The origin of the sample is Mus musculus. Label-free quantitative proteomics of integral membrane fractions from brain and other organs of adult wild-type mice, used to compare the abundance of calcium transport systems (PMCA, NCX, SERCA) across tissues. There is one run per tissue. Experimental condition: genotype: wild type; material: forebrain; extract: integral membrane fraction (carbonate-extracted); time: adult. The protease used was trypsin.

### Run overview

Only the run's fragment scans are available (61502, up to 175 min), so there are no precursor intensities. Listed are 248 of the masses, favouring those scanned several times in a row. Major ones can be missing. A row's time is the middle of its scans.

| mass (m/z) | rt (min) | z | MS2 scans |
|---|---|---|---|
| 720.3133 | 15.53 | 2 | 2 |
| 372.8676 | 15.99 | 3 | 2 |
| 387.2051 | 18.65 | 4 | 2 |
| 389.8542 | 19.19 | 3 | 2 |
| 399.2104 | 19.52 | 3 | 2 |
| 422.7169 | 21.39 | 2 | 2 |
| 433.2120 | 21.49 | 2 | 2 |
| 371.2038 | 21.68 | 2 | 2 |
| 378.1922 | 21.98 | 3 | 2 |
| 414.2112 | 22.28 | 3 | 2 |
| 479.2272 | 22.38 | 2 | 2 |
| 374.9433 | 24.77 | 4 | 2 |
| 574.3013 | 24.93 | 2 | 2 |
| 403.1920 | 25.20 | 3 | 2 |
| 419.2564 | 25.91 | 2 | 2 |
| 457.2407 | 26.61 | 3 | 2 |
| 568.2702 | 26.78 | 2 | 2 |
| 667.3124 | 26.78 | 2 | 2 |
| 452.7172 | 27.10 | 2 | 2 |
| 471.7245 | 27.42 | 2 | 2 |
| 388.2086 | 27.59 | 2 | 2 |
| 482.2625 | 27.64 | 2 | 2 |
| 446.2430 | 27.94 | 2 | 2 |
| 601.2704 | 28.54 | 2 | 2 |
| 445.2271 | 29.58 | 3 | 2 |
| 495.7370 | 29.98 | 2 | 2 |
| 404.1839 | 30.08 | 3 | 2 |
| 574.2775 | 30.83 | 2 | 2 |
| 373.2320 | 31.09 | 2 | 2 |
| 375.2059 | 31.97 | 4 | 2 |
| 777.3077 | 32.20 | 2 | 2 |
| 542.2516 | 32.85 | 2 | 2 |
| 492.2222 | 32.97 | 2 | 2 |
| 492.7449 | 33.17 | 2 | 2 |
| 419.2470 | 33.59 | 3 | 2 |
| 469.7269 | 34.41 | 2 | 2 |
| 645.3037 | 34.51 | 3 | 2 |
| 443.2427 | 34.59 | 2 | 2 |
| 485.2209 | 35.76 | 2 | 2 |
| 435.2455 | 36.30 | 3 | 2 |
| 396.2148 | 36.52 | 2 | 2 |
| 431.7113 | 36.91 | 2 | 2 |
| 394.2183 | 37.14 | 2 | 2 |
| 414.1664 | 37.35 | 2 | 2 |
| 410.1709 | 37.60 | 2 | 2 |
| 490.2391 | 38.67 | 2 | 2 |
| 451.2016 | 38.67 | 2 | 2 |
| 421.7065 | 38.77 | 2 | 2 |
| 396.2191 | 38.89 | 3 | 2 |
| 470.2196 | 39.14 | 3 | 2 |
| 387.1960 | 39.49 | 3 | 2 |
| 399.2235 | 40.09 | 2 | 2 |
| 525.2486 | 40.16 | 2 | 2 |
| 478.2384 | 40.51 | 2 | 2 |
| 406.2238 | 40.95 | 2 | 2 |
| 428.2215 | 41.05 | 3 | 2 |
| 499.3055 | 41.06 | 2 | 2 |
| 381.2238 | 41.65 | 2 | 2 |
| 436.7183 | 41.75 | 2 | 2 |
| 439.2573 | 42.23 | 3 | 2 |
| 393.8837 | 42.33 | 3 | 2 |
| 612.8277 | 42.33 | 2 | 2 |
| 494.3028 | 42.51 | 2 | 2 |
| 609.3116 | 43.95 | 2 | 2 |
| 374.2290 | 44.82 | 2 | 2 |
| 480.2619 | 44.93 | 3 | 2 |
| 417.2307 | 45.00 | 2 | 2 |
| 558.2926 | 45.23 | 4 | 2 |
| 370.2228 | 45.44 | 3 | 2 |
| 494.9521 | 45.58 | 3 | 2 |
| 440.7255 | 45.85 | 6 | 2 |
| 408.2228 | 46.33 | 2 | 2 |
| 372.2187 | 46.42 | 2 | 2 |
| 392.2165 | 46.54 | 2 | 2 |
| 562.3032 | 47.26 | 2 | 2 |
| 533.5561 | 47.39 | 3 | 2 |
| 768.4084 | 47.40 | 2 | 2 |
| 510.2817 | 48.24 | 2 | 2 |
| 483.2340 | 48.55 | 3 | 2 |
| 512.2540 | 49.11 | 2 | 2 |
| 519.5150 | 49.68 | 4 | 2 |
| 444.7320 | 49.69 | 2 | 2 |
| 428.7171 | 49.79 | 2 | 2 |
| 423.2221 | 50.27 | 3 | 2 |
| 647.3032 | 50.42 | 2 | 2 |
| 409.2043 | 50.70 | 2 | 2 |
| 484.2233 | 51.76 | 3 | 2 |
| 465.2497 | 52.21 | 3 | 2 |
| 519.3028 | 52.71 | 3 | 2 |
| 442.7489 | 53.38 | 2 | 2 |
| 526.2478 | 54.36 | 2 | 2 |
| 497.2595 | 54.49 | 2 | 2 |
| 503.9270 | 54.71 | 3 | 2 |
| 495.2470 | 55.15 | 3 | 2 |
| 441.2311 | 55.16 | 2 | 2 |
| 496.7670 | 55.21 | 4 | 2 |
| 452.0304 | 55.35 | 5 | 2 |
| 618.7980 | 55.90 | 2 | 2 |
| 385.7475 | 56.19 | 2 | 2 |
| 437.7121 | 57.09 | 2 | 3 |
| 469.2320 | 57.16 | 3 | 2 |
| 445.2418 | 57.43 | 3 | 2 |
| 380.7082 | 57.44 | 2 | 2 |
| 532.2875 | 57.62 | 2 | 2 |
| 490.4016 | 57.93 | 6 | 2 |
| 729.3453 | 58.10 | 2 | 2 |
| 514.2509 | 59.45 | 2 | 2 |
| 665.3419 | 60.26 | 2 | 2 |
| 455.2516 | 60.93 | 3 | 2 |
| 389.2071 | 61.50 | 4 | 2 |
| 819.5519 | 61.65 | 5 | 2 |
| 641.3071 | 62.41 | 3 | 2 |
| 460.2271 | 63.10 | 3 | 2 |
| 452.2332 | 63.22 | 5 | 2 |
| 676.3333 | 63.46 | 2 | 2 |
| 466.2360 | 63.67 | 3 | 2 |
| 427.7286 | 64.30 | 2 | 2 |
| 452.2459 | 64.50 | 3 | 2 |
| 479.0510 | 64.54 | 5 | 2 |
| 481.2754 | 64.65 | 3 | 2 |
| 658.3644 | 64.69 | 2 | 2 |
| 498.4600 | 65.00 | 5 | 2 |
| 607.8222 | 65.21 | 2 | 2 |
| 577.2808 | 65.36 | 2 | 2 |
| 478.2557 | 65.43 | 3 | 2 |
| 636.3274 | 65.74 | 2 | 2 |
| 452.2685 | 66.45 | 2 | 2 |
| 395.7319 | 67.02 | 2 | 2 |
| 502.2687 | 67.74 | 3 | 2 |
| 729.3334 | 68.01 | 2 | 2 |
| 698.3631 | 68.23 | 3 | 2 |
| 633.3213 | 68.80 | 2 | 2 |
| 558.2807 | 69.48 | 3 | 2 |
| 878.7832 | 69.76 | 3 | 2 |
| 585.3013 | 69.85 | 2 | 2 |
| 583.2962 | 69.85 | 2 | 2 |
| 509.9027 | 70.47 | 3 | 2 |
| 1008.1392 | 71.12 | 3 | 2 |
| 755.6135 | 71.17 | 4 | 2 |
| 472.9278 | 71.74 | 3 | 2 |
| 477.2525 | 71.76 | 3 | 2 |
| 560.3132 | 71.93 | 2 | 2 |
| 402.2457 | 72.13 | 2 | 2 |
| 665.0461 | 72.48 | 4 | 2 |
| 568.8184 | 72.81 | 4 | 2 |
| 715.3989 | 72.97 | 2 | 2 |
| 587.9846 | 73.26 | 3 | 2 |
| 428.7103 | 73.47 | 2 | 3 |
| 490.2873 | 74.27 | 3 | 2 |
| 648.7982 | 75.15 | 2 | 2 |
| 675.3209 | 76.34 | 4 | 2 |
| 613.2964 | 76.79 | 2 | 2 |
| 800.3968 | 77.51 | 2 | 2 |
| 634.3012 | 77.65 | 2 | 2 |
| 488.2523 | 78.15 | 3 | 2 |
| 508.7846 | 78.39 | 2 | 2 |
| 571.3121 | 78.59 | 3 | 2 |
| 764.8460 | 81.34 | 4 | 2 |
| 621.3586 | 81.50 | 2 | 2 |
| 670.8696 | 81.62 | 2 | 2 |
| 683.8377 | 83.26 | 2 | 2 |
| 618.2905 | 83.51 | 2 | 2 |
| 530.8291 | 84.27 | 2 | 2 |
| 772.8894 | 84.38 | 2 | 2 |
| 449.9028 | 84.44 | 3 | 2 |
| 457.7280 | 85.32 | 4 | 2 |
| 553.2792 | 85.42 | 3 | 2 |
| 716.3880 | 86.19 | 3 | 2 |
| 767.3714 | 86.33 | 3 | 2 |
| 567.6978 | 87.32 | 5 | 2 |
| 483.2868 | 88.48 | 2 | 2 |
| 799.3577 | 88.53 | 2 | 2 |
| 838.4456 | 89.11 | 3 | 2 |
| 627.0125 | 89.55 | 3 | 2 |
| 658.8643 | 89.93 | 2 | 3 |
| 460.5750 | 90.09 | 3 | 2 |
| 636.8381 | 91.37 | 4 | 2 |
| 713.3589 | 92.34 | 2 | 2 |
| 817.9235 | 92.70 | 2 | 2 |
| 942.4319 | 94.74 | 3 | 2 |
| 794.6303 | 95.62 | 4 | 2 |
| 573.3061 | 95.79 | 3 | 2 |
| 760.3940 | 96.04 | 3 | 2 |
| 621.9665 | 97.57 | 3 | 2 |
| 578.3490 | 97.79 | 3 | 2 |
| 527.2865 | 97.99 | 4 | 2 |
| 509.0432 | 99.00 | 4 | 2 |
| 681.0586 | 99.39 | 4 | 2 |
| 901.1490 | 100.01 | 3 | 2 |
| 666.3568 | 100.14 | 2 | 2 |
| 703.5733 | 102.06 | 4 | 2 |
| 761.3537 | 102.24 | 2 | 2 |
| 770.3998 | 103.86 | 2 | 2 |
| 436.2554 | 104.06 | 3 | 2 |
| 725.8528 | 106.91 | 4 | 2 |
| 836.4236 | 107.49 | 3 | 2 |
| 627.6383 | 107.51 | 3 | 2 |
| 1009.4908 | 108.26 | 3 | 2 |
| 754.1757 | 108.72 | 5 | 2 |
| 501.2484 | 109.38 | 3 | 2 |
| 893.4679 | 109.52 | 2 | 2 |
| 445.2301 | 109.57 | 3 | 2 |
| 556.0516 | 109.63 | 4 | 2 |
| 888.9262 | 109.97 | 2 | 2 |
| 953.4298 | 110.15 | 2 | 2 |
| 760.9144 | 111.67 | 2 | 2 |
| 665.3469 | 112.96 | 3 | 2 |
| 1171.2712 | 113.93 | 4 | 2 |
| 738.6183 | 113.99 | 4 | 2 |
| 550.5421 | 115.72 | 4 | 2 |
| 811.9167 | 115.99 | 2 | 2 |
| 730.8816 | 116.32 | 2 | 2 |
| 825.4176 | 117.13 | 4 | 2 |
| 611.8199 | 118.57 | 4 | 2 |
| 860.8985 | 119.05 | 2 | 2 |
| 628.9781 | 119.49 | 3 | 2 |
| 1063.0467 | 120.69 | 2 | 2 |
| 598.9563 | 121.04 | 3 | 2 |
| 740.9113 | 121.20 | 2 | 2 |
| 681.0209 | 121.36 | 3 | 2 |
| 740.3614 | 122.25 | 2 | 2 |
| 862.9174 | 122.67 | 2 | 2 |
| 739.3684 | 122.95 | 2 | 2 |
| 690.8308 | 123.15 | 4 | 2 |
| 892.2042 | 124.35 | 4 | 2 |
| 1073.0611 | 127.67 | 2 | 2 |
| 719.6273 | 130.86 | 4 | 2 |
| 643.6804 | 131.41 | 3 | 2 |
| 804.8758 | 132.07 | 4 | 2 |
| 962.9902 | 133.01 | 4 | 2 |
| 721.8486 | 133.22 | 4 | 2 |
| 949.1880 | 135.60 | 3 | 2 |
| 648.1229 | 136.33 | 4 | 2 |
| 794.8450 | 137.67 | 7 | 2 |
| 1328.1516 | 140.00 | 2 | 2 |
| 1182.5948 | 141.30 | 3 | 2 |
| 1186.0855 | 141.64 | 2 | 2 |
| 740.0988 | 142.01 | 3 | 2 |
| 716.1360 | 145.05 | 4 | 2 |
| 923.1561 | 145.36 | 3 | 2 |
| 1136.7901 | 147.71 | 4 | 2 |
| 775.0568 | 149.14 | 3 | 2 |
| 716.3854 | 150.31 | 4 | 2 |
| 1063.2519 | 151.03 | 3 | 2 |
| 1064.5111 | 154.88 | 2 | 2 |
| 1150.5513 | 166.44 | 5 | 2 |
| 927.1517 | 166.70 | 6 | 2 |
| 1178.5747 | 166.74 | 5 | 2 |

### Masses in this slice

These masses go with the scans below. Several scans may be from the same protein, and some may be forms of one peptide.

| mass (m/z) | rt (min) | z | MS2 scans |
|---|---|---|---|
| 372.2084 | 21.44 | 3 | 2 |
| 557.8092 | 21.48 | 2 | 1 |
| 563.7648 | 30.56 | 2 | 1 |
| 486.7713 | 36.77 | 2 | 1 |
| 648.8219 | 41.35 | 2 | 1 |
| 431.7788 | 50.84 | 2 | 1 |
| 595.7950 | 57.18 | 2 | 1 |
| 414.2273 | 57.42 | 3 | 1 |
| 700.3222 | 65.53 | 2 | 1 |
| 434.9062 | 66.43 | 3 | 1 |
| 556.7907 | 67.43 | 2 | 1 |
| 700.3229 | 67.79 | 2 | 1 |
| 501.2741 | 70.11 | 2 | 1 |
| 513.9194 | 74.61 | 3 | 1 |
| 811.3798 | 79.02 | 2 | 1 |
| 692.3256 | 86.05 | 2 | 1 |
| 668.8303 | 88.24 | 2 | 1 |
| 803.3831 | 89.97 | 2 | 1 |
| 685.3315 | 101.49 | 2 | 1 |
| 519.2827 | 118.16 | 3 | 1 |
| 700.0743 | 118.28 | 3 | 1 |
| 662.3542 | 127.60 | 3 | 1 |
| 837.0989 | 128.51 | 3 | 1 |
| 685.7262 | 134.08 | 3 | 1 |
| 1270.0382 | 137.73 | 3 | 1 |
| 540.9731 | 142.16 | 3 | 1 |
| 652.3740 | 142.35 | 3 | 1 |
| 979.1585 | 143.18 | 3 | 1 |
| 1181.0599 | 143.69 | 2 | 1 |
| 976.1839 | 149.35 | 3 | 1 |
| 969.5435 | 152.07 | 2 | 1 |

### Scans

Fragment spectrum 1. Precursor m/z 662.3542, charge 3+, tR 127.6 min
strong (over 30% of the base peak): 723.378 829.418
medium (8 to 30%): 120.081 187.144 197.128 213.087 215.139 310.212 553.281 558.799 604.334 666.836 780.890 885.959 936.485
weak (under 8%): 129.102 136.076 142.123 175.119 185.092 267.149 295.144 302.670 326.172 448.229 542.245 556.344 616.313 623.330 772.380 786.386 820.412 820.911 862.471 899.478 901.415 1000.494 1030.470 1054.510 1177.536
Candidate: ITIPDLTDVNAIDRWSR, secure
From: Gamma-aminobutyric acid receptor subunit beta-2 (Gabrb2, P63137)
Fragment ions:
| m/z | ion |
|---|---|
| 175.119 | y(1)+ |
| 185.092 | internal-PD-CO |
| 187.144 | a(2)+ |
| 197.128 | b(2)-H2O+ |
| 213.087 | internal-PD |
| 215.139 | b(2)+ |
| 302.670 | y(4)++ |
| 310.212 | b(3)-H2O+ |
| 326.172 | internal-IPD |
| 448.229 | y(3)+ |
| 542.245 | internal-PDLTD |
| 553.281 | y(14)+++ |
| 558.799 | y(9)++ |
| 604.334 | y(4)+ |
| 616.313 | y(10)++ |
| 666.836 | y(11)++ |
| 723.378 | y(12)++ |
| 772.380 | y(13)-NH3++ |
| 780.890 | y(13)++ |
| 820.412 | y(14)-H2O++ |
| 820.911 | y(14)-NH3++ |
| 829.418 | y(14)++ |
| 885.959 | y(15)++ |
| 936.485 | y(16)++ |
| 1000.494 | y(8)-NH3+ |

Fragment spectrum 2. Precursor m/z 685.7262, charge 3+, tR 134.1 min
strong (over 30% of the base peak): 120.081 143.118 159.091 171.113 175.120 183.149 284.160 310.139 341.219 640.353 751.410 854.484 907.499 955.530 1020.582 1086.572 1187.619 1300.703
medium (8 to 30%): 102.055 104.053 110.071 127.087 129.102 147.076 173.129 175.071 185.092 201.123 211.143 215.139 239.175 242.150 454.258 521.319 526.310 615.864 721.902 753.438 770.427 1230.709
Candidate: VALGITTVLTMTTINTHLR, secure
From: Gamma-aminobutyric acid receptor subunit beta-2 (Gabrb2, P63137) (or a close relative)
Fragment ions:
| m/z | ion |
|---|---|
| 104.053 | Imm-M |
| 110.071 | Imm-H |
| 143.118 | a(2)+ |
| 171.113 | b(2)+ |
| 173.129 | internal-TV-CO |
| 175.120 | y(1)+ |
| 201.123 | internal-TV |
| 215.139 | internal-IT |
| 242.150 | internal-ALG |
| 341.219 | b(4)+ |
| 526.310 | y(4)+ |
| 640.353 | y(5)+ |
| 753.438 | y(6)+ |
| 854.484 | y(7)+ |
| 955.530 | y(8)+ |
| 1086.572 | y(9)+ |
| 1187.619 | y(10)+ |
| 1300.703 | y(11)+ |

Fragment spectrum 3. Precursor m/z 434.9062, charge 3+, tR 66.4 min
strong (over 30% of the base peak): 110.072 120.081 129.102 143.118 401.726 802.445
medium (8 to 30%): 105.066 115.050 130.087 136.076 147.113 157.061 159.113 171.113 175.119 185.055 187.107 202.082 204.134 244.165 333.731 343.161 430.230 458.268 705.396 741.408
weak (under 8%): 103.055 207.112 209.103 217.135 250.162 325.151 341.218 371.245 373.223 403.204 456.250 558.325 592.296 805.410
Candidate: SNSVLPFKPEGK, secure
From: Immunoglobulin superfamily containing leucine-rich repeat protein 2 (Islr2, Q5RKR3)
Fragment ions:
| m/z | ion |
|---|---|
| 120.081 | Imm-F |
| 129.102 | y(1)-H2O+ |
| 130.087 | y(1)-NH3+ |
| 147.113 | y(1)+ |
| 185.055 | b(2)-NH3+ |
| 187.107 | y(2)-NH3+ |
| 202.082 | b(2)+ |
| 204.134 | y(2)+ |
| 373.223 | internal-PFK |
| 401.726 | y(7)++ |
| 430.230 | y(4)+ |
| 458.268 | y(8)++ |
| 558.325 | y(5)+ |
| 705.396 | y(6)+ |
| 802.445 | y(7)+ |

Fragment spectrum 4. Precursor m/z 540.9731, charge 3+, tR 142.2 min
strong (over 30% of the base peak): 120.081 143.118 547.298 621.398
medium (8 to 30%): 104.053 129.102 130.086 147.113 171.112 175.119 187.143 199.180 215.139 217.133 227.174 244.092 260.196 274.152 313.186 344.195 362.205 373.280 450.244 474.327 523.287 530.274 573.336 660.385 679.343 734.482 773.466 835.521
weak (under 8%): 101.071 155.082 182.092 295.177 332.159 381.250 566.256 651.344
Candidate: QALIDMNTLFTLLK, secure
From: Iron-sulfur clusters transporter ABCB7, mitochondrial (Abcb7, Q61102)
Fragment ions:
| m/z | ion |
|---|---|
| 101.071 | a(1)+ |
| 104.053 | Imm-M |
| 120.081 | Imm-F |
| 129.102 | y(1)-H2O+ |
| 130.086 | y(1)-NH3+ |
| 147.113 | y(1)+ |
| 182.092 | b(2)-H2O+ |
| 187.143 | y(3)++ |
| 260.196 | y(2)+ |
| 295.177 | b(3)-H2O+ |
| 313.186 | b(3)+ |
| 344.195 | internal-TLF-H2O |
| 362.205 | internal-TLF |
| 373.280 | y(3)+ |
| 474.327 | y(4)+ |
| 523.287 | b(5)-H2O+ |
| 621.398 | y(5)+ |
| 734.482 | y(6)+ |
| 835.521 | y(7)+ |

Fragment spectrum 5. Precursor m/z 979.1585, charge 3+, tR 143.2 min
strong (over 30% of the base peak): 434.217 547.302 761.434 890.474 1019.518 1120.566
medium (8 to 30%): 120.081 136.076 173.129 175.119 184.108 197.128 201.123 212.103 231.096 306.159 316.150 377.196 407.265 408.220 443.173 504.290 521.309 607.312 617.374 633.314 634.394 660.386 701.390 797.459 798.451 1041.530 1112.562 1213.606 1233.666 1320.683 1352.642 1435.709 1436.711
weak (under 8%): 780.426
Candidate: NPPVILYDEATSSLDSITEETILGAMR, secure
From: Iron-sulfur clusters transporter ABCB7, mitochondrial (Abcb7, Q61102)
Fragment ions:
| m/z | ion |
|---|---|
| 136.076 | Imm-Y |
| 173.129 | internal-SL-CO |
| 175.119 | y(1)+ |
| 184.108 | a(2)+ |
| 197.128 | internal-PV |
| 201.123 | internal-SL |
| 212.103 | b(2)+ |
| 231.096 | internal-TE |
| 306.159 | y(2)+ |
| 316.150 | internal-SLD |
| 377.196 | y(3)+ |
| 407.265 | internal-PPVI |
| 408.220 | b(4)+ |
| 434.217 | y(4)+ |
| 521.309 | b(5)+ |
| 547.302 | y(5)+ |
| 634.394 | b(6)+ |
| 660.386 | y(6)+ |
| 701.390 | internal-PVILYD |
| 761.434 | y(7)+ |
| 780.426 | b(7)-NH3+ |
| 797.459 | b(7)+ |
| 890.474 | y(8)+ |
| 1019.518 | y(9)+ |
| 1041.530 | b(9)+ |
| 1112.562 | b(10)+ |
| 1120.566 | y(10)+ |
| 1213.606 | b(11)+ |
| 1320.683 | y(12)+ |
| 1435.709 | y(13)+ |
| 1436.711 | y(13)+ isotope |

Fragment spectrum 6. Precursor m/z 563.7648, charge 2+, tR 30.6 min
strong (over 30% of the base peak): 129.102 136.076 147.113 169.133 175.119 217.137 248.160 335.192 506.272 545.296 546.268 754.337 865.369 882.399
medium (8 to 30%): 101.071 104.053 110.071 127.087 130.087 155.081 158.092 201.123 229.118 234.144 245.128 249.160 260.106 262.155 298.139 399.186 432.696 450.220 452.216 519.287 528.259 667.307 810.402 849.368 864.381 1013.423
Candidate: LMQSSQSMSK, secure
From: Attractin (Atrn, Q9WU60)
Fragment ions:
| m/z | ion |
|---|---|
| 101.071 | Imm-Q |
| 104.053 | Imm-M |
| 129.102 | y(1)-H2O+ |
| 130.087 | y(1)-NH3+ |
| 147.113 | y(1)+ |
| 217.137 | a(2)+ |
| 234.144 | y(2)+ |
| 245.128 | b(2)+ |
| 432.696 | y(8)-H2O++ |
| 452.216 | y(4)+ |
| 667.307 | y(6)+ |
| 754.337 | y(7)+ |
| 864.381 | y(8)-H2O+ |
| 865.369 | y(8)-NH3+ |
| 882.399 | y(8)+ |

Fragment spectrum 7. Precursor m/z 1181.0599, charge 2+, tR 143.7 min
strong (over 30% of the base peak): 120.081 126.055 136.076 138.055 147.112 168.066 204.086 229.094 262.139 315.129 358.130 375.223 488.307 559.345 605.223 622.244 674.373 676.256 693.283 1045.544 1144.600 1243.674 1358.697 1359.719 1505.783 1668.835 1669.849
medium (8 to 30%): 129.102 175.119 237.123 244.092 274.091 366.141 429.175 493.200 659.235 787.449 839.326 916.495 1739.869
Candidate: YTNNEAYFDVVEEIDAIIDK, secure
From: AP-3 complex subunit mu-2 (Ap3m2, Q8R2R9) (or a close relative)
Fragment ions:
| m/z | ion |
|---|---|
| 120.081 | Imm-F |
| 129.102 | y(1)-H2O+ |
| 136.076 | Imm-Y |
| 147.112 | y(1)+ |
| 229.094 | internal-NN |
| 237.123 | a(2)+ |
| 244.092 | internal-NE |
| 262.139 | y(2)+ |
| 315.129 | internal-NEA |
| 375.223 | y(3)+ |
| 429.175 | internal-NNEA |
| 488.307 | y(4)+ |
| 493.200 | b(4)+ |
| 559.345 | y(5)+ |
| 605.223 | b(5)-NH3+ |
| 622.244 | b(5)+ |
| 674.373 | y(6)+ |
| 676.256 | b(6)-NH3+ |
| 693.283 | b(6)+ |
| 787.449 | y(7)+ |
| 839.326 | b(7)-NH3+ |
| 916.495 | y(8)+ |
| 1045.544 | y(9)+ |
| 1144.600 | y(10)+ |
| 1243.674 | y(11)+ |
| 1358.697 | y(12)+ |
| 1505.783 | y(13)+ |
| 1668.835 | y(14)+ |
| 1669.849 | y(14)+ isotope |
| 1739.869 | y(15)+ |

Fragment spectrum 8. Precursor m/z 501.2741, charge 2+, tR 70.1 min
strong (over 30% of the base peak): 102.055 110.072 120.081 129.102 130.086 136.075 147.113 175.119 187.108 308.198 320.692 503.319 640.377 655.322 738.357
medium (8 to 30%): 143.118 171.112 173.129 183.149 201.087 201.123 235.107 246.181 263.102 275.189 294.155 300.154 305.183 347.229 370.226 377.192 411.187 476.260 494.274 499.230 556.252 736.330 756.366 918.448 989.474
Candidate: [Formyl]-SFVHGVTVK, favoured / S[Formyl]FVHGVTVK, outside chance
Localization is not certain.
From: Gamma-aminobutyric acid receptor subunit beta-2 (Gabrb2, P63137) (or a close relative)
Fragment ions for the leading candidate:
| m/z | ion |
|---|---|
| 110.072 | Imm-H |
| 120.081 | Imm-F |
| 129.102 | y(1)-H2O+ |
| 130.086 | y(1)-NH3+ |
| 147.113 | y(1)+ |
| 173.129 | internal-VT-CO |
| 201.123 | internal-VT |
| 235.107 | a(2)+ |
| 246.181 | y(2)+ |
| 263.102 | b(2)+ |
| 294.155 | internal-VHG |
| 320.692 | y(6)++ |
| 347.229 | y(3)+ |
| 370.226 | y(7)++ |
| 499.230 | b(4)+ |
| 503.319 | y(5)+ |
| 556.252 | b(5)+ |
| 640.377 | y(6)+ |
| 655.322 | b(6)+ |
| 738.357 | b(7)-H2O+ |
| 756.366 | b(7)+ |

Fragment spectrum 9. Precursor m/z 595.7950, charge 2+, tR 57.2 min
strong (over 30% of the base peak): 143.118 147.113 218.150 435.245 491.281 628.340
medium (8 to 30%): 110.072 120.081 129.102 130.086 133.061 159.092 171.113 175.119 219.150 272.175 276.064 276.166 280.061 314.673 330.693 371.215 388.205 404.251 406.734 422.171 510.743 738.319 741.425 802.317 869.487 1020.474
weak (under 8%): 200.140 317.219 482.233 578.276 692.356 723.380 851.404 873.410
Candidate: GLC[Trioxidation]GAIHSSVAK, probable
From: ATP synthase F(1) complex subunit gamma, mitochondrial (Atp5f1c, Q91VR2)
Fragment ions:
| m/z | ion |
|---|---|
| 110.072 | Imm-H |
| 129.102 | y(1)-H2O+ |
| 130.086 | y(1)-NH3+ |
| 143.118 | a(2)+ |
| 147.113 | y(1)+ |
| 171.113 | b(2)+ |
| 200.140 | y(2)-H2O+ |
| 218.150 | y(2)+ |
| 280.061 | internal-C[Trioxidation]GA |
| 314.673 | y(6)++ |
| 317.219 | y(3)+ |
| 371.215 | y(7)++ |
| 404.251 | y(4)+ |
| 406.734 | y(8)++ |
| 435.245 | y(9)++ |
| 491.281 | y(5)+ |
| 510.743 | y(10)++ |
| 628.340 | y(6)+ |
| 741.425 | y(7)+ |
| 869.487 | y(9)+ |
| 1020.474 | y(10)+ |

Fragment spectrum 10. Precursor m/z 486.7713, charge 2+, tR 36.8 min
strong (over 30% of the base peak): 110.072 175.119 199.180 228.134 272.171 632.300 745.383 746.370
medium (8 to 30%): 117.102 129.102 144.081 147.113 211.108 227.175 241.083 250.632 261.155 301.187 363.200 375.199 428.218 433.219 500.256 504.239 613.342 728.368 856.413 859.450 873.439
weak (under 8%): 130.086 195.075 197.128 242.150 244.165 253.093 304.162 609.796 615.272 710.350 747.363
Candidate: ILNETTGPK, secure
From: Receptor tyrosine-protein kinase erbB-4 (Erbb4, Q61527)
Fragment ions:
| m/z | ion |
|---|---|
| 129.102 | y(1)-H2O+ |
| 130.086 | y(1)-NH3+ |
| 147.113 | y(1)+ |
| 199.180 | a(2)+ |
| 227.175 | b(2)+ |
| 244.165 | y(2)+ |
| 301.187 | y(3)+ |
| 746.370 | y(7)+ |
| 859.450 | y(8)+ |
Probably co-isolated: VQLQEAER, 2+, precursor 486.76. Ions: y(1)+ 175.119, b(2)+ 228.134, y(2)+ 304.162, y(3)+ 375.199, y(4)+ 504.239, y(5)+ 632.300, y(6)+ 745.383, y(7)+ 873.439

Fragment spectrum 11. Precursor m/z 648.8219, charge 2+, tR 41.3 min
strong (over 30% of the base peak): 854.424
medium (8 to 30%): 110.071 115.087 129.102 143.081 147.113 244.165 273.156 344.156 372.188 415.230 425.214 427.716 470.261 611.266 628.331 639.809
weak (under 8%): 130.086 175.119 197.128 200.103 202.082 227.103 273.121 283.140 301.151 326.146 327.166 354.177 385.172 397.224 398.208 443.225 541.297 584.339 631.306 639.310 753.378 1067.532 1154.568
Candidate: AASGGVPESAPEPK, secure
From: Potassium/sodium hyperpolarization-activated cyclic nucleotide-gated channel 3 (Hcn3, O88705)
Fragment ions:
| m/z | ion |
|---|---|
| 115.087 | a(2)+ |
| 129.102 | y(1)-H2O+ |
| 130.086 | y(1)-NH3+ |
| 143.081 | b(2)+ |
| 147.113 | y(1)+ |
| 197.128 | internal-VP |
| 202.082 | internal-SGG |
| 227.103 | internal-PE |
| 244.165 | y(2)+ |
| 273.121 | internal-ASGG |
| 301.151 | internal-SGGV |
| 326.146 | b(5)-H2O+ |
| 344.156 | b(5)+ |
| 385.172 | internal-PESA |
| 415.230 | a(6)+ |
| 425.214 | b(6)-H2O+ |
| 427.716 | y(8)++ |
| 443.225 | b(6)+ |
| 470.261 | y(4)+ |
| 541.297 | y(5)+ |
| 611.266 | internal-PESAPE |
| 628.331 | y(6)+ |
| 854.424 | y(8)+ |
| 1067.532 | y(11)+ |
| 1154.568 | y(12)+ |

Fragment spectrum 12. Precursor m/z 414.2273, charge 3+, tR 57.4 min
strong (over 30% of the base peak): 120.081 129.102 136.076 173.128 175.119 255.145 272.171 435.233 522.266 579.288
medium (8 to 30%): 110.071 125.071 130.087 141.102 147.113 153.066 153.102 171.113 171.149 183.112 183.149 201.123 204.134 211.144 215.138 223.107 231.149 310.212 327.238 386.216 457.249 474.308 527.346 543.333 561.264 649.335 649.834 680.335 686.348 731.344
Candidate: KVVFSTGSYPR, secure
From: Gamma-aminobutyric acid receptor subunit beta-2 (Gabrb2, P63137)
Fragment ions:
| m/z | ion |
|---|---|
| 120.081 | Imm-F |
| 136.076 | Imm-Y |
| 175.119 | y(1)+ |
| 211.144 | b(2)-NH3+ |
| 255.145 | y(2)-NH3+ |
| 272.171 | y(2)+ |
| 310.212 | b(3)-NH3+ |
| 327.238 | b(3)+ |
| 435.233 | y(3)+ |
| 474.308 | b(4)+ |
| 522.266 | y(4)+ |
| 543.333 | b(5)-H2O+ |
| 579.288 | y(5)+ |
| 680.335 | y(6)+ |

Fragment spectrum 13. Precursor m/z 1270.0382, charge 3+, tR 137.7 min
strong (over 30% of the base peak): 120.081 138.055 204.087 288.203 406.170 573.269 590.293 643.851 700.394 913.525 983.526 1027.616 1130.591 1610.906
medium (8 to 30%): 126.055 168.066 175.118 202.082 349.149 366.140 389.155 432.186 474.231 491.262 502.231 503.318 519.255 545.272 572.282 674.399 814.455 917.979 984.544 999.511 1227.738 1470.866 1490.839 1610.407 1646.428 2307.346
Candidate: NSFGLAPAAPLQVHVPLSPNQTVEISLPLNTVGSVLK, uncertain
From: AP-1 complex subunit beta-1 (Ap1b1, O35643), if the peptide is right
Fragment ions:
| m/z | ion |
|---|---|
| 120.081 | Imm-F |
| 202.082 | b(2)+ |
| 349.149 | b(3)+ |
| 406.170 | b(4)+ |
| 491.262 | a(5)+ |
| 502.231 | b(5)-NH3+ |
| 503.318 | y(5)+ |
| 519.255 | b(5)+ |
| 572.282 | b(6)-H2O+ |
| 573.269 | b(6)-NH3+ |
| 590.293 | b(6)+ |
| 674.399 | internal-PLQVHV |
| 913.525 | y(9)-NH3+ |
| 1027.616 | y(10)+ |
| 1227.738 | y(12)+ |

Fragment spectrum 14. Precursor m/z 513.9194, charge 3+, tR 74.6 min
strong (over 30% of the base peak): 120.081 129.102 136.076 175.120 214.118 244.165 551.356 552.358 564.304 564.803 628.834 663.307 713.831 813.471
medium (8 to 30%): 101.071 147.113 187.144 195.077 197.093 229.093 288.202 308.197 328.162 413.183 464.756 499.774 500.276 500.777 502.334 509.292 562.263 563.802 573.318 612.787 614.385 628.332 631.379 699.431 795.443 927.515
Candidate: ITTTAAC[Carbamidomethyl]MMDLRR, probable
From: Gamma-aminobutyric acid receptor subunit beta-2 (Gabrb2, P63137) (or a close relative)
Fragment ions:
| m/z | ion |
|---|---|
| 175.120 | y(1)+ |
| 187.144 | a(2)+ |
| 562.263 | y(9)++ |
| 612.787 | y(10)++ |
| 663.307 | y(11)++ |
| 713.831 | y(12)++ |

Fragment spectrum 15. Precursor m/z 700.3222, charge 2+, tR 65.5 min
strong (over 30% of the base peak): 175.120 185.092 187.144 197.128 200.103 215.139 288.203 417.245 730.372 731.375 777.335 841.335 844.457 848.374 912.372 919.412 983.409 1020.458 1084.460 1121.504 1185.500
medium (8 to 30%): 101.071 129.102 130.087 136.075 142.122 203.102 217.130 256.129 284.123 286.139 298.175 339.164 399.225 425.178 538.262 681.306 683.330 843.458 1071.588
Candidate: ITTTAAC[Carbamidomethyl]MM[Oxidation]DLR, uncertain / ITTTAAC[Carbamidomethyl]M[Oxidation]MDLR, uncertain
Localization is not certain.
From: Gamma-aminobutyric acid receptor subunit beta-2 (Gabrb2, P63137) (or a close relative)
Fragment ions for the leading candidate:
| m/z | ion |
|---|---|
| 175.120 | y(1)+ |
| 187.144 | a(2)+ |
| 197.128 | b(2)-H2O+ |
| 215.139 | b(2)+ |
| 288.203 | y(2)+ |
| 298.175 | b(3)-H2O+ |
| 399.225 | b(4)-H2O+ |
| 681.306 | y(5)+ |
| 777.335 | y(6)-CH4SO+ |
| 841.335 | y(6)+ |
| 848.374 | y(7)-CH4SO+ |
| 912.372 | y(7)+ |
| 919.412 | y(8)-CH4SO+ |
| 983.409 | y(8)+ |
| 1020.458 | y(9)-CH4SO+ |
| 1084.460 | y(9)+ |
| 1121.504 | y(10)-CH4SO+ |
| 1185.500 | y(10)+ |

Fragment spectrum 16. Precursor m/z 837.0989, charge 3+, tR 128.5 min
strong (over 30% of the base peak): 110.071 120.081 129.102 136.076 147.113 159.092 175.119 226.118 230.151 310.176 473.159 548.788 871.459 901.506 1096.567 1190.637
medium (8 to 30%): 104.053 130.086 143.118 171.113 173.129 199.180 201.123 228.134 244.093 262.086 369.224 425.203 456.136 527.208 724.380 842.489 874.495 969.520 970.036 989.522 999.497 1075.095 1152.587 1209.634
Candidate: GDDNAVTGVTKIELPQFSIVDYK, probable
From: Gamma-aminobutyric acid receptor subunit beta-2 (Gabrb2, P63137)
Fragment ions:
| m/z | ion |
|---|---|
| 120.081 | Imm-F |
| 129.102 | y(1)-H2O+ |
| 130.086 | y(1)-NH3+ |
| 136.076 | Imm-Y |
| 143.118 | internal-AV-CO |
| 147.113 | y(1)+ |
| 171.113 | internal-AV |
| 173.129 | internal-VT-CO |
| 201.123 | internal-VT |
| 226.118 | internal-PQ |
| 230.151 | internal-TK |
| 310.176 | y(2)+ |
| 425.203 | y(3)+ |
| 456.136 | b(5)-NH3+ |
| 473.159 | b(5)+ |
| 548.788 | y(9)++ |
| 724.380 | y(6)+ |
| 871.459 | y(7)+ |
| 969.520 | y(17)++ |
| 999.497 | y(8)+ |
| 1096.567 | y(9)+ |
| 1209.634 | y(10)+ |

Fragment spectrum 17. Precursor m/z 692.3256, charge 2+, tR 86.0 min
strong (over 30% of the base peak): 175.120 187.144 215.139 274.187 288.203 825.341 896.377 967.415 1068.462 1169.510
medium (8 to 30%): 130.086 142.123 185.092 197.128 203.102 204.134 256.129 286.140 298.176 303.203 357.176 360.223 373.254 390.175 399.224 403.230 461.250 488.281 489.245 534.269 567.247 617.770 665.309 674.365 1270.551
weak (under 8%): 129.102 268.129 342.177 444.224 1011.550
Candidate: ITTTAAC[Carbamidomethyl]MMDLR, secure
From: Gamma-aminobutyric acid receptor subunit beta-2 (Gabrb2, P63137) (or a close relative)
Fragment ions:
| m/z | ion |
|---|---|
| 175.120 | y(1)+ |
| 185.092 | internal-TT-H2O |
| 187.144 | a(2)+ |
| 197.128 | b(2)-H2O+ |
| 203.102 | internal-TT |
| 215.139 | b(2)+ |
| 288.203 | y(2)+ |
| 298.176 | b(3)-H2O+ |
| 399.224 | b(4)-H2O+ |
| 403.230 | y(3)+ |
| 534.269 | y(4)+ |
| 665.309 | y(5)+ |
| 825.341 | y(6)+ |
| 896.377 | y(7)+ |
| 967.415 | y(8)+ |
| 1068.462 | y(9)+ |
| 1169.510 | y(10)+ |
| 1270.551 | y(11)+ |

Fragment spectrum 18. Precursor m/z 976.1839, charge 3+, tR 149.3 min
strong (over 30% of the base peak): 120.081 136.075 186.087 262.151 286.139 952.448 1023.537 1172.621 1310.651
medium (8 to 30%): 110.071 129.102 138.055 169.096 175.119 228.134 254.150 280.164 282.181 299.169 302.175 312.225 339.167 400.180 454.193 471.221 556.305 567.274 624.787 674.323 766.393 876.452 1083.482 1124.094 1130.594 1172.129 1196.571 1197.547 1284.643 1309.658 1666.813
Candidate: ANLGDLPSLPALVDQILLMADFNKDSR, probable
From: Divergent protein kinase domain 1B (Dipk1b, Q99ML4)
Fragment ions:
| m/z | ion |
|---|---|
| 120.081 | Imm-F |
| 169.096 | internal-PA |
| 175.119 | y(1)+ |
| 186.087 | b(2)+ |
| 228.134 | internal-NL |
| 262.151 | y(2)+ |
| 282.181 | internal-LPA |
| 286.139 | internal-LGD |
| 299.169 | b(3)+ |
| 339.167 | b(4)-NH3+ |
| 400.180 | internal-NLGD |
| 454.193 | b(5)-NH3+ |
| 471.221 | b(5)+ |
| 567.274 | b(6)-NH3+ |
| 952.448 | y(8)+ |
| 1023.537 | y(18)++ |
| 1083.482 | y(9)+ |
| 1172.129 | y(21)++ |
| 1196.571 | y(10)+ |
| 1309.658 | y(11)+ |
| 1310.651 | y(11)+ isotope |

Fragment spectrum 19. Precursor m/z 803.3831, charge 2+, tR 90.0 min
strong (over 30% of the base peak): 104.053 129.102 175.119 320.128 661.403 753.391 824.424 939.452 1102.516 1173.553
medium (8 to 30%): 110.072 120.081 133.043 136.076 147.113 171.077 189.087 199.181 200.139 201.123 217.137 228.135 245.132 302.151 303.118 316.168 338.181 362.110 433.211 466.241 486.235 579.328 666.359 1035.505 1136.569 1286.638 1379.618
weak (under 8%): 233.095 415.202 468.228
Candidate: STMLAYDASSIQYR, secure
From: Gamma-aminobutyric acid receptor subunit beta-2 (Gabrb2, P63137)
Fragment ions:
| m/z | ion |
|---|---|
| 104.053 | Imm-M |
| 136.076 | Imm-Y |
| 171.077 | b(2)-H2O+ |
| 175.119 | y(1)+ |
| 189.087 | b(2)+ |
| 201.123 | internal-SI |
| 217.137 | internal-ML-CO |
| 233.095 | internal-TM |
| 245.132 | internal-ML |
| 316.168 | internal-MLA |
| 320.128 | b(3)+ |
| 338.181 | y(2)+ |
| 415.202 | b(4)-H2O+ |
| 433.211 | b(4)+ |
| 466.241 | y(3)+ |
| 486.235 | b(5)-H2O+ |
| 579.328 | y(4)+ |
| 666.359 | y(5)+ |
| 753.391 | y(6)+ |
| 824.424 | y(7)+ |
| 939.452 | y(8)+ |
| 1102.516 | y(9)+ |
| 1173.553 | y(10)+ |
| 1286.638 | y(11)+ |

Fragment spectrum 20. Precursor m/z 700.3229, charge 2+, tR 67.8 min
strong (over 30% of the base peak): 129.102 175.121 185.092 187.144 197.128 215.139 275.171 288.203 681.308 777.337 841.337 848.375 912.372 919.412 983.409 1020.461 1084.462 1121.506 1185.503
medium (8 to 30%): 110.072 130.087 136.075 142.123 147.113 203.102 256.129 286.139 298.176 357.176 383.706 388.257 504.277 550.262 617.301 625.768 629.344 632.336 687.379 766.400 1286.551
Relative to scan 17, this peptide measures about 15.99 Da heavier. The peaks in common include that scan's b(2)+, y(1)+ and y(2)+. Moved by the same mass: that scan's y(4)+ to 550.262, y(5)+ to 681.308, y(6)+ to 841.337, y(7)+ to 912.372, y(8)+ to 983.409.
Candidate: ITTTAAC[Carbamidomethyl]MM[Oxidation]DLR, probable / ITTTAAC[Carbamidomethyl]M[Oxidation]MDLR, outside chance
Localization is not certain.
From: Gamma-aminobutyric acid receptor subunit beta-2 (Gabrb2, P63137) (or a close relative)
Fragment ions for the leading candidate:
| m/z | ion |
|---|---|
| 175.121 | y(1)+ |
| 185.092 | internal-TT-H2O |
| 187.144 | a(2)+ |
| 197.128 | b(2)-H2O+ |
| 203.102 | internal-TT |
| 215.139 | b(2)+ |
| 288.203 | y(2)+ |
| 298.176 | b(3)-H2O+ |
| 550.262 | y(4)+ |
| 681.308 | y(5)+ |
| 777.337 | y(6)-CH4SO+ |
| 841.337 | y(6)+ |
| 848.375 | y(7)-CH4SO+ |
| 912.372 | y(7)+ |
| 919.412 | y(8)-CH4SO+ |
| 983.409 | y(8)+ |
| 1020.461 | y(9)-CH4SO+ |
| 1084.462 | y(9)+ |
| 1121.506 | y(10)-CH4SO+ |
| 1185.503 | y(10)+ |
| 1286.551 | y(11)+ |

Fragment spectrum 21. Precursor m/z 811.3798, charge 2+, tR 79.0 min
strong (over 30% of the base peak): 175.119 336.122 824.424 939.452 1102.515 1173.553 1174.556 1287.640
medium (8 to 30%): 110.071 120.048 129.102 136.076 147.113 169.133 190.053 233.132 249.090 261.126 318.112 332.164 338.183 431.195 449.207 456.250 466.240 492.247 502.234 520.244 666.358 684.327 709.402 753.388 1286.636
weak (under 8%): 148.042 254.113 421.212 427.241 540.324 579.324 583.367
Against scan 19, the neutral mass is about 15.99 Da heavier. Recurring here: that scan's y(4)+, y(5)+, y(6)+, y(7)+, y(8)+, y(9)+, y(10)+ and y(11)+. Shifted by that mass: scan 19's b(3)+ to 336.122, b(4)+ to 449.207.
Candidate: STM[Oxidation]LAYDASSIQYR, secure
From: Gamma-aminobutyric acid receptor subunit beta-2 (Gabrb2, P63137)
Fragment ions:
| m/z | ion |
|---|---|
| 136.076 | Imm-Y |
| 175.119 | y(1)+ |
| 233.132 | internal-M[Oxidation]L-CO |
| 249.090 | internal-TM[Oxidation] |
| 261.126 | internal-M[Oxidation]L |
| 318.112 | b(3)-H2O+ |
| 332.164 | internal-M[Oxidation]LA |
| 336.122 | b(3)+ |
| 338.183 | y(2)+ |
| 421.212 | a(4)+ |
| 431.195 | b(4)-H2O+ |
| 449.207 | b(4)+ |
| 466.240 | y(3)+ |
| 492.247 | a(5)+ |
| 502.234 | b(5)-H2O+ |
| 520.244 | b(5)+ |
| 579.324 | y(4)+ |
| 666.358 | y(5)+ |
| 753.388 | y(6)+ |
| 824.424 | y(7)+ |
| 939.452 | y(8)+ |
| 1102.515 | y(9)+ |
| 1173.553 | y(10)+ |
| 1174.556 | y(10)+ isotope |
| 1286.636 | y(11)+ |

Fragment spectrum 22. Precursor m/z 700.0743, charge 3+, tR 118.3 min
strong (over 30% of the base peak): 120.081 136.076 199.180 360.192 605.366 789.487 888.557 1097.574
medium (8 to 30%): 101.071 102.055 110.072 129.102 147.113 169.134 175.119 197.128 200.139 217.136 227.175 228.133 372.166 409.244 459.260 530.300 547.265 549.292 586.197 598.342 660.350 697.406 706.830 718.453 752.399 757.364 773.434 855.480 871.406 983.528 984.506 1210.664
Candidate: LLAYHVSAQNLVAIPVYVK, secure
From: AP-3 complex subunit mu-2 (Ap3m2, Q8R2R9)
Fragment ions:
| m/z | ion |
|---|---|
| 101.071 | Imm-Q |
| 110.072 | Imm-H |
| 129.102 | y(1)-H2O+ |
| 136.076 | Imm-Y |
| 147.113 | y(1)+ |
| 169.134 | internal-PV-CO |
| 197.128 | internal-PV |
| 199.180 | a(2)+ |
| 200.139 | internal-NL-CO |
| 227.175 | b(2)+ |
| 228.133 | internal-NL |
| 360.192 | internal-PVY |
| 372.166 | internal-AYH |
| 409.244 | y(3)+ |
| 459.260 | internal-PVYV |
| 549.292 | b(10)++ |
| 598.342 | b(5)+ |
| 605.366 | y(5)+ |
| 697.406 | b(6)+ |
| 718.453 | y(6)+ |
| 789.487 | y(7)+ |
| 855.480 | b(8)+ |
| 888.557 | y(8)+ |
| 983.528 | b(9)+ |
| 1097.574 | b(10)+ |
| 1210.664 | b(11)+ |

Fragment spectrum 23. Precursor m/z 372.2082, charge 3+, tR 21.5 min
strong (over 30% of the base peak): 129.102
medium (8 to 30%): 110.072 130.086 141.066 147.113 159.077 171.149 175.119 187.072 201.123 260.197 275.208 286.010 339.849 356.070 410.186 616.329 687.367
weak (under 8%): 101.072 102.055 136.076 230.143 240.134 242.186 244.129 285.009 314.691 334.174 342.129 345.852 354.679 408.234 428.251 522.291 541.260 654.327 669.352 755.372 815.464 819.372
Candidate: ADIKAPEDKK, secure
From: ATP synthase F(1) complex subunit gamma, mitochondrial (Atp5f1c, Q91VR2)
Fragment ions:
| m/z | ion |
|---|---|
| 102.055 | Imm-E |
| 129.102 | y(1)-H2O+ |
| 130.086 | y(1)-NH3+ |
| 147.113 | y(1)+ |
| 159.077 | a(2)+ |
| 187.072 | b(2)+ |
| 275.208 | y(2)+ |
| 342.129 | internal-PED |
| 354.679 | b(7)-NH3++ |
| 408.234 | y(7)++ |
| 428.251 | b(4)+ |
| 522.291 | y(9)++ |
| 616.329 | y(5)+ |
| 669.352 | y(6)-H2O+ |
| 687.367 | y(6)+ |
| 815.464 | y(7)+ |

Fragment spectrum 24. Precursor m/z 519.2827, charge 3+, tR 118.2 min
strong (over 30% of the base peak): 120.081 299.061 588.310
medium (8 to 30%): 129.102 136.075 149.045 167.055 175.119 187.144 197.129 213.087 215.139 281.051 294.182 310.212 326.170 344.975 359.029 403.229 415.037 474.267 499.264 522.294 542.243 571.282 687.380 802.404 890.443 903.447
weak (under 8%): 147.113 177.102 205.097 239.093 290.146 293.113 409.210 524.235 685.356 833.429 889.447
Candidate: ITIPDLTDVNAIDR, secure
From: Gamma-aminobutyric acid receptor subunit beta-2 (Gabrb2, P63137)
Fragment ions:
| m/z | ion |
|---|---|
| 175.119 | y(1)+ |
| 187.144 | a(2)+ |
| 197.129 | b(2)-H2O+ |
| 215.139 | b(2)+ |
| 290.146 | y(2)+ |
| 310.212 | b(3)-H2O+ |
| 326.170 | internal-IPD |
| 403.229 | y(3)+ |
| 474.267 | y(4)+ |
| 522.294 | b(5)-H2O+ |
| 542.243 | internal-PDLTD |
| 571.282 | y(5)-NH3+ |
| 588.310 | y(5)+ |
| 687.380 | y(6)+ |
| 802.404 | y(7)+ |
| 903.447 | y(8)+ |

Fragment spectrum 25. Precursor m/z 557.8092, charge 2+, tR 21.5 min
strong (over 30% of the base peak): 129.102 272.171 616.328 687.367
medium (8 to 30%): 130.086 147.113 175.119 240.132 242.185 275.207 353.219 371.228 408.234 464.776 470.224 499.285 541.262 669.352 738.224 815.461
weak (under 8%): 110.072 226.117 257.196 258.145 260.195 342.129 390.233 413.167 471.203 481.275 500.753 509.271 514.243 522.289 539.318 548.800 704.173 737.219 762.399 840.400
The same neutral mass as scan 23, at another charge and at about the same time. Shared peaks include scan 23's y(1)+, y(2)+, y(5)+, y(6)+, y(7)+, y(7)++ and y(9)++.
Candidate: ADIKAPEDKK, secure
From: ATP synthase F(1) complex subunit gamma, mitochondrial (Atp5f1c, Q91VR2)
Fragment ions:
| m/z | ion |
|---|---|
| 129.102 | y(1)-H2O+ |
| 130.086 | y(1)-NH3+ |
| 147.113 | y(1)+ |
| 242.185 | internal-IK |
| 257.196 | y(2)-H2O+ |
| 275.207 | y(2)+ |
| 342.129 | internal-PED |
| 390.233 | y(3)+ |
| 408.234 | y(7)++ |
| 413.167 | internal-APED |
| 464.776 | y(8)++ |
| 470.224 | internal-PEDK |
| 481.275 | b(5)-H2O+ |
| 499.285 | b(5)+ |
| 522.289 | y(9)++ |
| 548.800 | p-H2O++ |
| 616.328 | y(5)+ |
| 669.352 | y(6)-H2O+ |
| 687.367 | y(6)+ |
| 815.461 | y(7)+ |
| 840.400 | b(8)+ |

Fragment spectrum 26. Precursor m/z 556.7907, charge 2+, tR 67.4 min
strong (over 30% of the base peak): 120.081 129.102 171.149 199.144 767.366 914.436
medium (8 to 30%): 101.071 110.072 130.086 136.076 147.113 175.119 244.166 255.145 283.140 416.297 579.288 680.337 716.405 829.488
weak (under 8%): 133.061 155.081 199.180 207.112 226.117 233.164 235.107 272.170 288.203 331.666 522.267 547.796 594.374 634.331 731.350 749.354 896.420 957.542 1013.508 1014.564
Against scan 12, the neutral mass is about 128.09 Da lighter. The peaks in common include that scan's y(1)+, y(2)+, y(4)+, y(5)+ and y(6)+. Shifted by that mass: that scan's b(3)+ to 199.144 (b(2)+ here).
Candidate: VVFSTGSYPR, secure
From: Gamma-aminobutyric acid receptor subunit beta-2 (Gabrb2, P63137)
Fragment ions:
| m/z | ion |
|---|---|
| 120.081 | Imm-F |
| 136.076 | Imm-Y |
| 171.149 | a(2)+ |
| 175.119 | y(1)+ |
| 199.144 | b(2)+ |
| 207.112 | internal-FS-CO |
| 235.107 | internal-FS |
| 255.145 | y(2)-NH3+ |
| 272.170 | y(2)+ |
| 331.666 | y(6)-H2O++ |
| 522.267 | y(4)+ |
| 579.288 | y(5)+ |
| 680.337 | y(6)+ |
| 749.354 | y(7)-H2O+ |
| 767.366 | y(7)+ |
| 896.420 | y(8)-H2O+ |
| 914.436 | y(8)+ |
| 1013.508 | y(9)+ |

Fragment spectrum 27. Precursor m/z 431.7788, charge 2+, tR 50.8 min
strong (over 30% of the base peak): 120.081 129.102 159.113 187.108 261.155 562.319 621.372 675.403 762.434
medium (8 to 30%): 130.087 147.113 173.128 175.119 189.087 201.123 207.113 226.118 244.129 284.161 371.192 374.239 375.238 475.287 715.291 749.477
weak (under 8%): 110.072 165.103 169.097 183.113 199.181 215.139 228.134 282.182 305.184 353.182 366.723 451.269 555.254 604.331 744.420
Candidate: IKGILYR, probable
From: ATP synthase F(1) complex subunit gamma, mitochondrial (Atp5f1c, Q91VR2)
Fragment ions:
| m/z | ion |
|---|---|
| 175.119 | y(1)+ |
| 282.182 | b(3)-NH3+ |
| 366.723 | y(6)-NH3++ |
| 375.238 | y(6)++ |
| 451.269 | y(3)+ |
| 621.372 | y(5)+ |
| 749.477 | y(6)+ |
Probably co-isolated: VSISTLNK, 2+, precursor 431.26. Ions: y(1)+ 147.113, b(2)+ 187.108, y(2)+ 261.155, y(3)+ 374.239, y(4)+ 475.287, y(5)+ 562.319, y(6)+ 675.403, y(7)+ 762.434

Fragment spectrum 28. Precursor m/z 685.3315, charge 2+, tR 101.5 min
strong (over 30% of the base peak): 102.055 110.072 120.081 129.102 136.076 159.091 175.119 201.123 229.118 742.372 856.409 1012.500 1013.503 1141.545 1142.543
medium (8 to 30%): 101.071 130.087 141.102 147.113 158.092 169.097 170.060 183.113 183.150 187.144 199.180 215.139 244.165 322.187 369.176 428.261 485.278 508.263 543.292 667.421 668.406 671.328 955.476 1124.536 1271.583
Candidate: VEEGVNAYWFR, secure
From: Immunoglobulin superfamily containing leucine-rich repeat protein 2 (Islr2, Q5RKR3)
Fragment ions:
| m/z | ion |
|---|---|
| 102.055 | Imm-E |
| 120.081 | Imm-F |
| 136.076 | Imm-Y |
| 158.092 | y(1)-NH3+ |
| 159.091 | Imm-W |
| 175.119 | y(1)+ |
| 201.123 | a(2)+ |
| 229.118 | b(2)+ |
| 322.187 | y(2)+ |
| 508.263 | y(3)+ |
| 671.328 | y(4)+ |
| 742.372 | y(5)+ |
| 856.409 | y(6)+ |
| 955.476 | y(7)+ |
| 1012.500 | y(8)+ |
| 1141.545 | y(9)+ |

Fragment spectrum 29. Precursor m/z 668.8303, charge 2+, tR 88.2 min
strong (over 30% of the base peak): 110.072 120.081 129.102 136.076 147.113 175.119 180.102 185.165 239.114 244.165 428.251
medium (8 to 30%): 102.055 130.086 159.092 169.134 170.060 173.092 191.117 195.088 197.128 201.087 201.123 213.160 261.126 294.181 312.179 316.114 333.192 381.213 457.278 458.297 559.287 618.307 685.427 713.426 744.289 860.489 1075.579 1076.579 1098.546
Candidate: THS[Formyl]DQFLVSFK, probable
From: ATP synthase F(1) complex subunit gamma, mitochondrial (Atp5f1c, Q91VR2)
Fragment ions:
| m/z | ion |
|---|---|
| 110.072 | Imm-H |
| 120.081 | Imm-F |
| 129.102 | y(1)-H2O+ |
| 130.086 | y(1)-NH3+ |
| 147.113 | y(1)+ |
| 239.114 | b(2)+ |
| 294.181 | y(2)+ |
| 381.213 | y(3)+ |
| 618.307 | y(10)++ |
| 744.289 | b(6)+ |
| 1098.546 | y(9)+ |

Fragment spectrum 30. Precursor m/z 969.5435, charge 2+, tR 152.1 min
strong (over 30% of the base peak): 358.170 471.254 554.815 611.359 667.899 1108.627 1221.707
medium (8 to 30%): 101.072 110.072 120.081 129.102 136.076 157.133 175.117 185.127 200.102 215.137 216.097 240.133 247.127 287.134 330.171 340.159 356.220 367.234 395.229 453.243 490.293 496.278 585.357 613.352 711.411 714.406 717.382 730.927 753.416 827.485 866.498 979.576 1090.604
Candidate: [Gln->pyro-Glu]-QAVITKELIEIISGAAALD, secure
From: ATP synthase F(1) complex subunit gamma, mitochondrial (Atp5f1c, Q91VR2)
Fragment ions:
| m/z | ion |
|---|---|
| 101.072 | Imm-Q |
| 157.133 | internal-AL-CO |
| 185.127 | internal-AL |
| 200.102 | internal-GAA |
| 215.137 | internal-IT |
| 216.097 | internal-SGA |
| 247.127 | y(2)+ |
| 287.134 | internal-SGAA |
| 356.220 | internal-ELI |
| 367.234 | a(4)+ |
| 395.229 | b(4)+ |
| 490.293 | b(9)++ |
| 496.278 | b(5)+ |
| 554.815 | b(10)++ |
| 611.359 | b(11)++ |
| 667.899 | b(12)++ |
| 711.411 | b(13)++ |
| 717.382 | y(8)+ |
| 730.927 | b(14)-H2O++ |
| 753.416 | b(7)+ |
| 866.498 | b(8)+ |
| 979.576 | b(9)+ |
| 1090.604 | b(10)-H2O+ |
| 1108.627 | b(10)+ |
| 1221.707 | b(11)+ |

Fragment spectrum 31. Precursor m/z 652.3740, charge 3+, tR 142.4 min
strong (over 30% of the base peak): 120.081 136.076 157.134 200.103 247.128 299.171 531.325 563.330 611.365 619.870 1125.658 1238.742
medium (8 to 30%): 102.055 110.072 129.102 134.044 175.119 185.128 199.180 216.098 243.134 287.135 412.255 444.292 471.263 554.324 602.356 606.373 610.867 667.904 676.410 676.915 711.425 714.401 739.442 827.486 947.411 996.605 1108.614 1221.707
Relative to scan 30, the neutral mass is about 17.03 Da heavier. Shared peaks include that scan's y(2)+. Shifted by that mass, divided by the ion's charge: scan 30's b(4)+ to 412.255, b(9)+ to 996.605, b(10)+ to 1125.658, b(10)++ to 563.330, b(11)+ to 1238.742.
Candidate: QAVITKELIEIISGAAALD, secure
From: ATP synthase F(1) complex subunit gamma, mitochondrial (Atp5f1c, Q91VR2)
Fragment ions:
| m/z | ion |
|---|---|
| 102.055 | Imm-E |
| 134.044 | y(1)+ |
| 157.134 | internal-AL-CO |
| 185.128 | internal-AL |
| 200.103 | b(2)+ |
| 216.098 | internal-SGA |
| 243.134 | internal-EL |
| 247.128 | y(2)+ |
| 287.135 | internal-SGAA |
| 299.171 | b(3)+ |
| 412.255 | b(4)+ |
| 554.324 | b(10)-H2O++ |
| 563.330 | b(10)++ |
| 610.867 | b(11)-H2O++ |
| 611.365 | b(11)-H2O++ isotope |
| 619.870 | b(11)++ |
| 667.904 | b(12)-NH3++ |
| 676.410 | b(12)++ |
| 676.915 | b(12)++ isotope |
| 996.605 | b(9)+ |
| 1108.614 | b(10)-NH3+ |
| 1125.658 | b(10)+ |
| 1221.707 | b(11)-NH3+ |
| 1238.742 | b(11)+ |

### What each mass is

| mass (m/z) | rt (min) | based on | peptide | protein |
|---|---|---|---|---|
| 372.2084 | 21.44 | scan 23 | ADIKAPEDKK | Atp5f1c |
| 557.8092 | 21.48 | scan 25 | ADIKAPEDKK | Atp5f1c |
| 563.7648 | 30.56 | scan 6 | LMQSSQSMSK | Atrn |
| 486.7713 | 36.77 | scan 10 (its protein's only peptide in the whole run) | ILNETTGPK | Erbb4 (rests on one peptide) |
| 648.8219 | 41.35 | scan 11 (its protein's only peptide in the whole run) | AASGGVPESAPEPK | Hcn3 (rests on one peptide) |
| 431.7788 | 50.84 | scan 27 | IKGILYR | Atp5f1c |
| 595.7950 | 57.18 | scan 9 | GLC[Trioxidation]GAIHSSVAK | Atp5f1c |
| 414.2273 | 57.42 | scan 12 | KVVFSTGSYPR | Gabrb2 |
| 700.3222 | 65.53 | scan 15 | ITTTAAC[Carbamidomethyl]MM[Oxidation]DLR (site uncertain) | Gabrb2 (or a close relative) |
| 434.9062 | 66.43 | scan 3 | SNSVLPFKPEGK | Islr2 |
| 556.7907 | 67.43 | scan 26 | VVFSTGSYPR | Gabrb2 |
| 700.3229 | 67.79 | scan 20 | ITTTAAC[Carbamidomethyl]MM[Oxidation]DLR (site uncertain) | Gabrb2 (or a close relative) |
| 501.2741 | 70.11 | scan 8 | [Formyl]-SFVHGVTVK (site uncertain) | Gabrb2 (or a close relative) |
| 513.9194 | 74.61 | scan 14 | ITTTAAC[Carbamidomethyl]MMDLRR | Gabrb2 (or a close relative) |
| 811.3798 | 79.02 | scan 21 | STM[Oxidation]LAYDASSIQYR | Gabrb2 |
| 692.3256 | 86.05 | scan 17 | ITTTAAC[Carbamidomethyl]MMDLR | Gabrb2 (or a close relative) |
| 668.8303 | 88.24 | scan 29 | THS[Formyl]DQFLVSFK | Atp5f1c |
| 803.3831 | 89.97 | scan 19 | STMLAYDASSIQYR | Gabrb2 |
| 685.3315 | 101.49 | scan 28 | VEEGVNAYWFR | Islr2 |
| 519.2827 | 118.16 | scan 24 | ITIPDLTDVNAIDR | Gabrb2 |
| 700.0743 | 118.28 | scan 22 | LLAYHVSAQNLVAIPVYVK | Ap3m2 |
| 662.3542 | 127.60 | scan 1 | ITIPDLTDVNAIDRWSR | Gabrb2 |
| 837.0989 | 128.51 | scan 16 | GDDNAVTGVTKIELPQFSIVDYK | Gabrb2 |
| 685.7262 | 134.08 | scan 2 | VALGITTVLTMTTINTHLR | Gabrb2 (or a close relative) |
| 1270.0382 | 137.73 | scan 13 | NSFGLAPAAPLQVHVPLSPNQTVEISLPLNTVGSVLK (uncertain) | Ap1b1, if the peptide is right |
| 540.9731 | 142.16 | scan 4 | QALIDMNTLFTLLK | Abcb7 |
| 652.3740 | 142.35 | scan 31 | QAVITKELIEIISGAAALD | Atp5f1c |
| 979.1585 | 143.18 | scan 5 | NPPVILYDEATSSLDSITEETILGAMR | Abcb7 |
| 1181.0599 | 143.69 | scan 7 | YTNNEAYFDVVEEIDAIIDK | Ap3m2 (or a close relative) |
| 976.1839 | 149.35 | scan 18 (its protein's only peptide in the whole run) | ANLGDLPSLPALVDQILLMADFNKDSR | Dipk1b (rests on one peptide) |
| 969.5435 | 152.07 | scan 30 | [Gln->pyro-Glu]-QAVITKELIEIISGAAALD | Atp5f1c |

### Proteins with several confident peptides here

- Scans 1, 2, 8, 12, 14, 15, 16, 17, 19, 20, 21, 24 and 26: 10 peptides of Gamma-aminobutyric acid receptor subunit beta-2 (Gabrb2, P63137). These scans cover residues 128-136, 154-166, 194-216, 221-231, 275-293, 429-442 and 476-492 of its 512 residues. 4 of the peptides could also come from a close relative.
- Scans 3 and 28: 2 peptides of Immunoglobulin superfamily containing leucine-rich repeat protein 2 (Islr2, Q5RKR3). These scans cover residues 406-417 and 546-556 of its 745 residues.
- Scans 4 and 5: 2 peptides of Iron-sulfur clusters transporter ABCB7, mitochondrial (Abcb7, Q61102). These scans cover residues 436-449 and 626-652 of its 752 residues.
- Scans 7 and 22: 2 peptides of AP-3 complex subunit mu-2 (Ap3m2, Q8R2R9). These scans cover residues 174-193 and 259-277 of its 418 residues. 1 of the peptides could also come from a close relative.
- Scans 9, 23, 25, 27, 29, 30 and 31: 5 peptides of ATP synthase F(1) complex subunit gamma, mitochondrial (Atp5f1c, Q91VR2). These scans cover residues 80-89, 101-112, 137-154 and 280-298 of its 298 residues.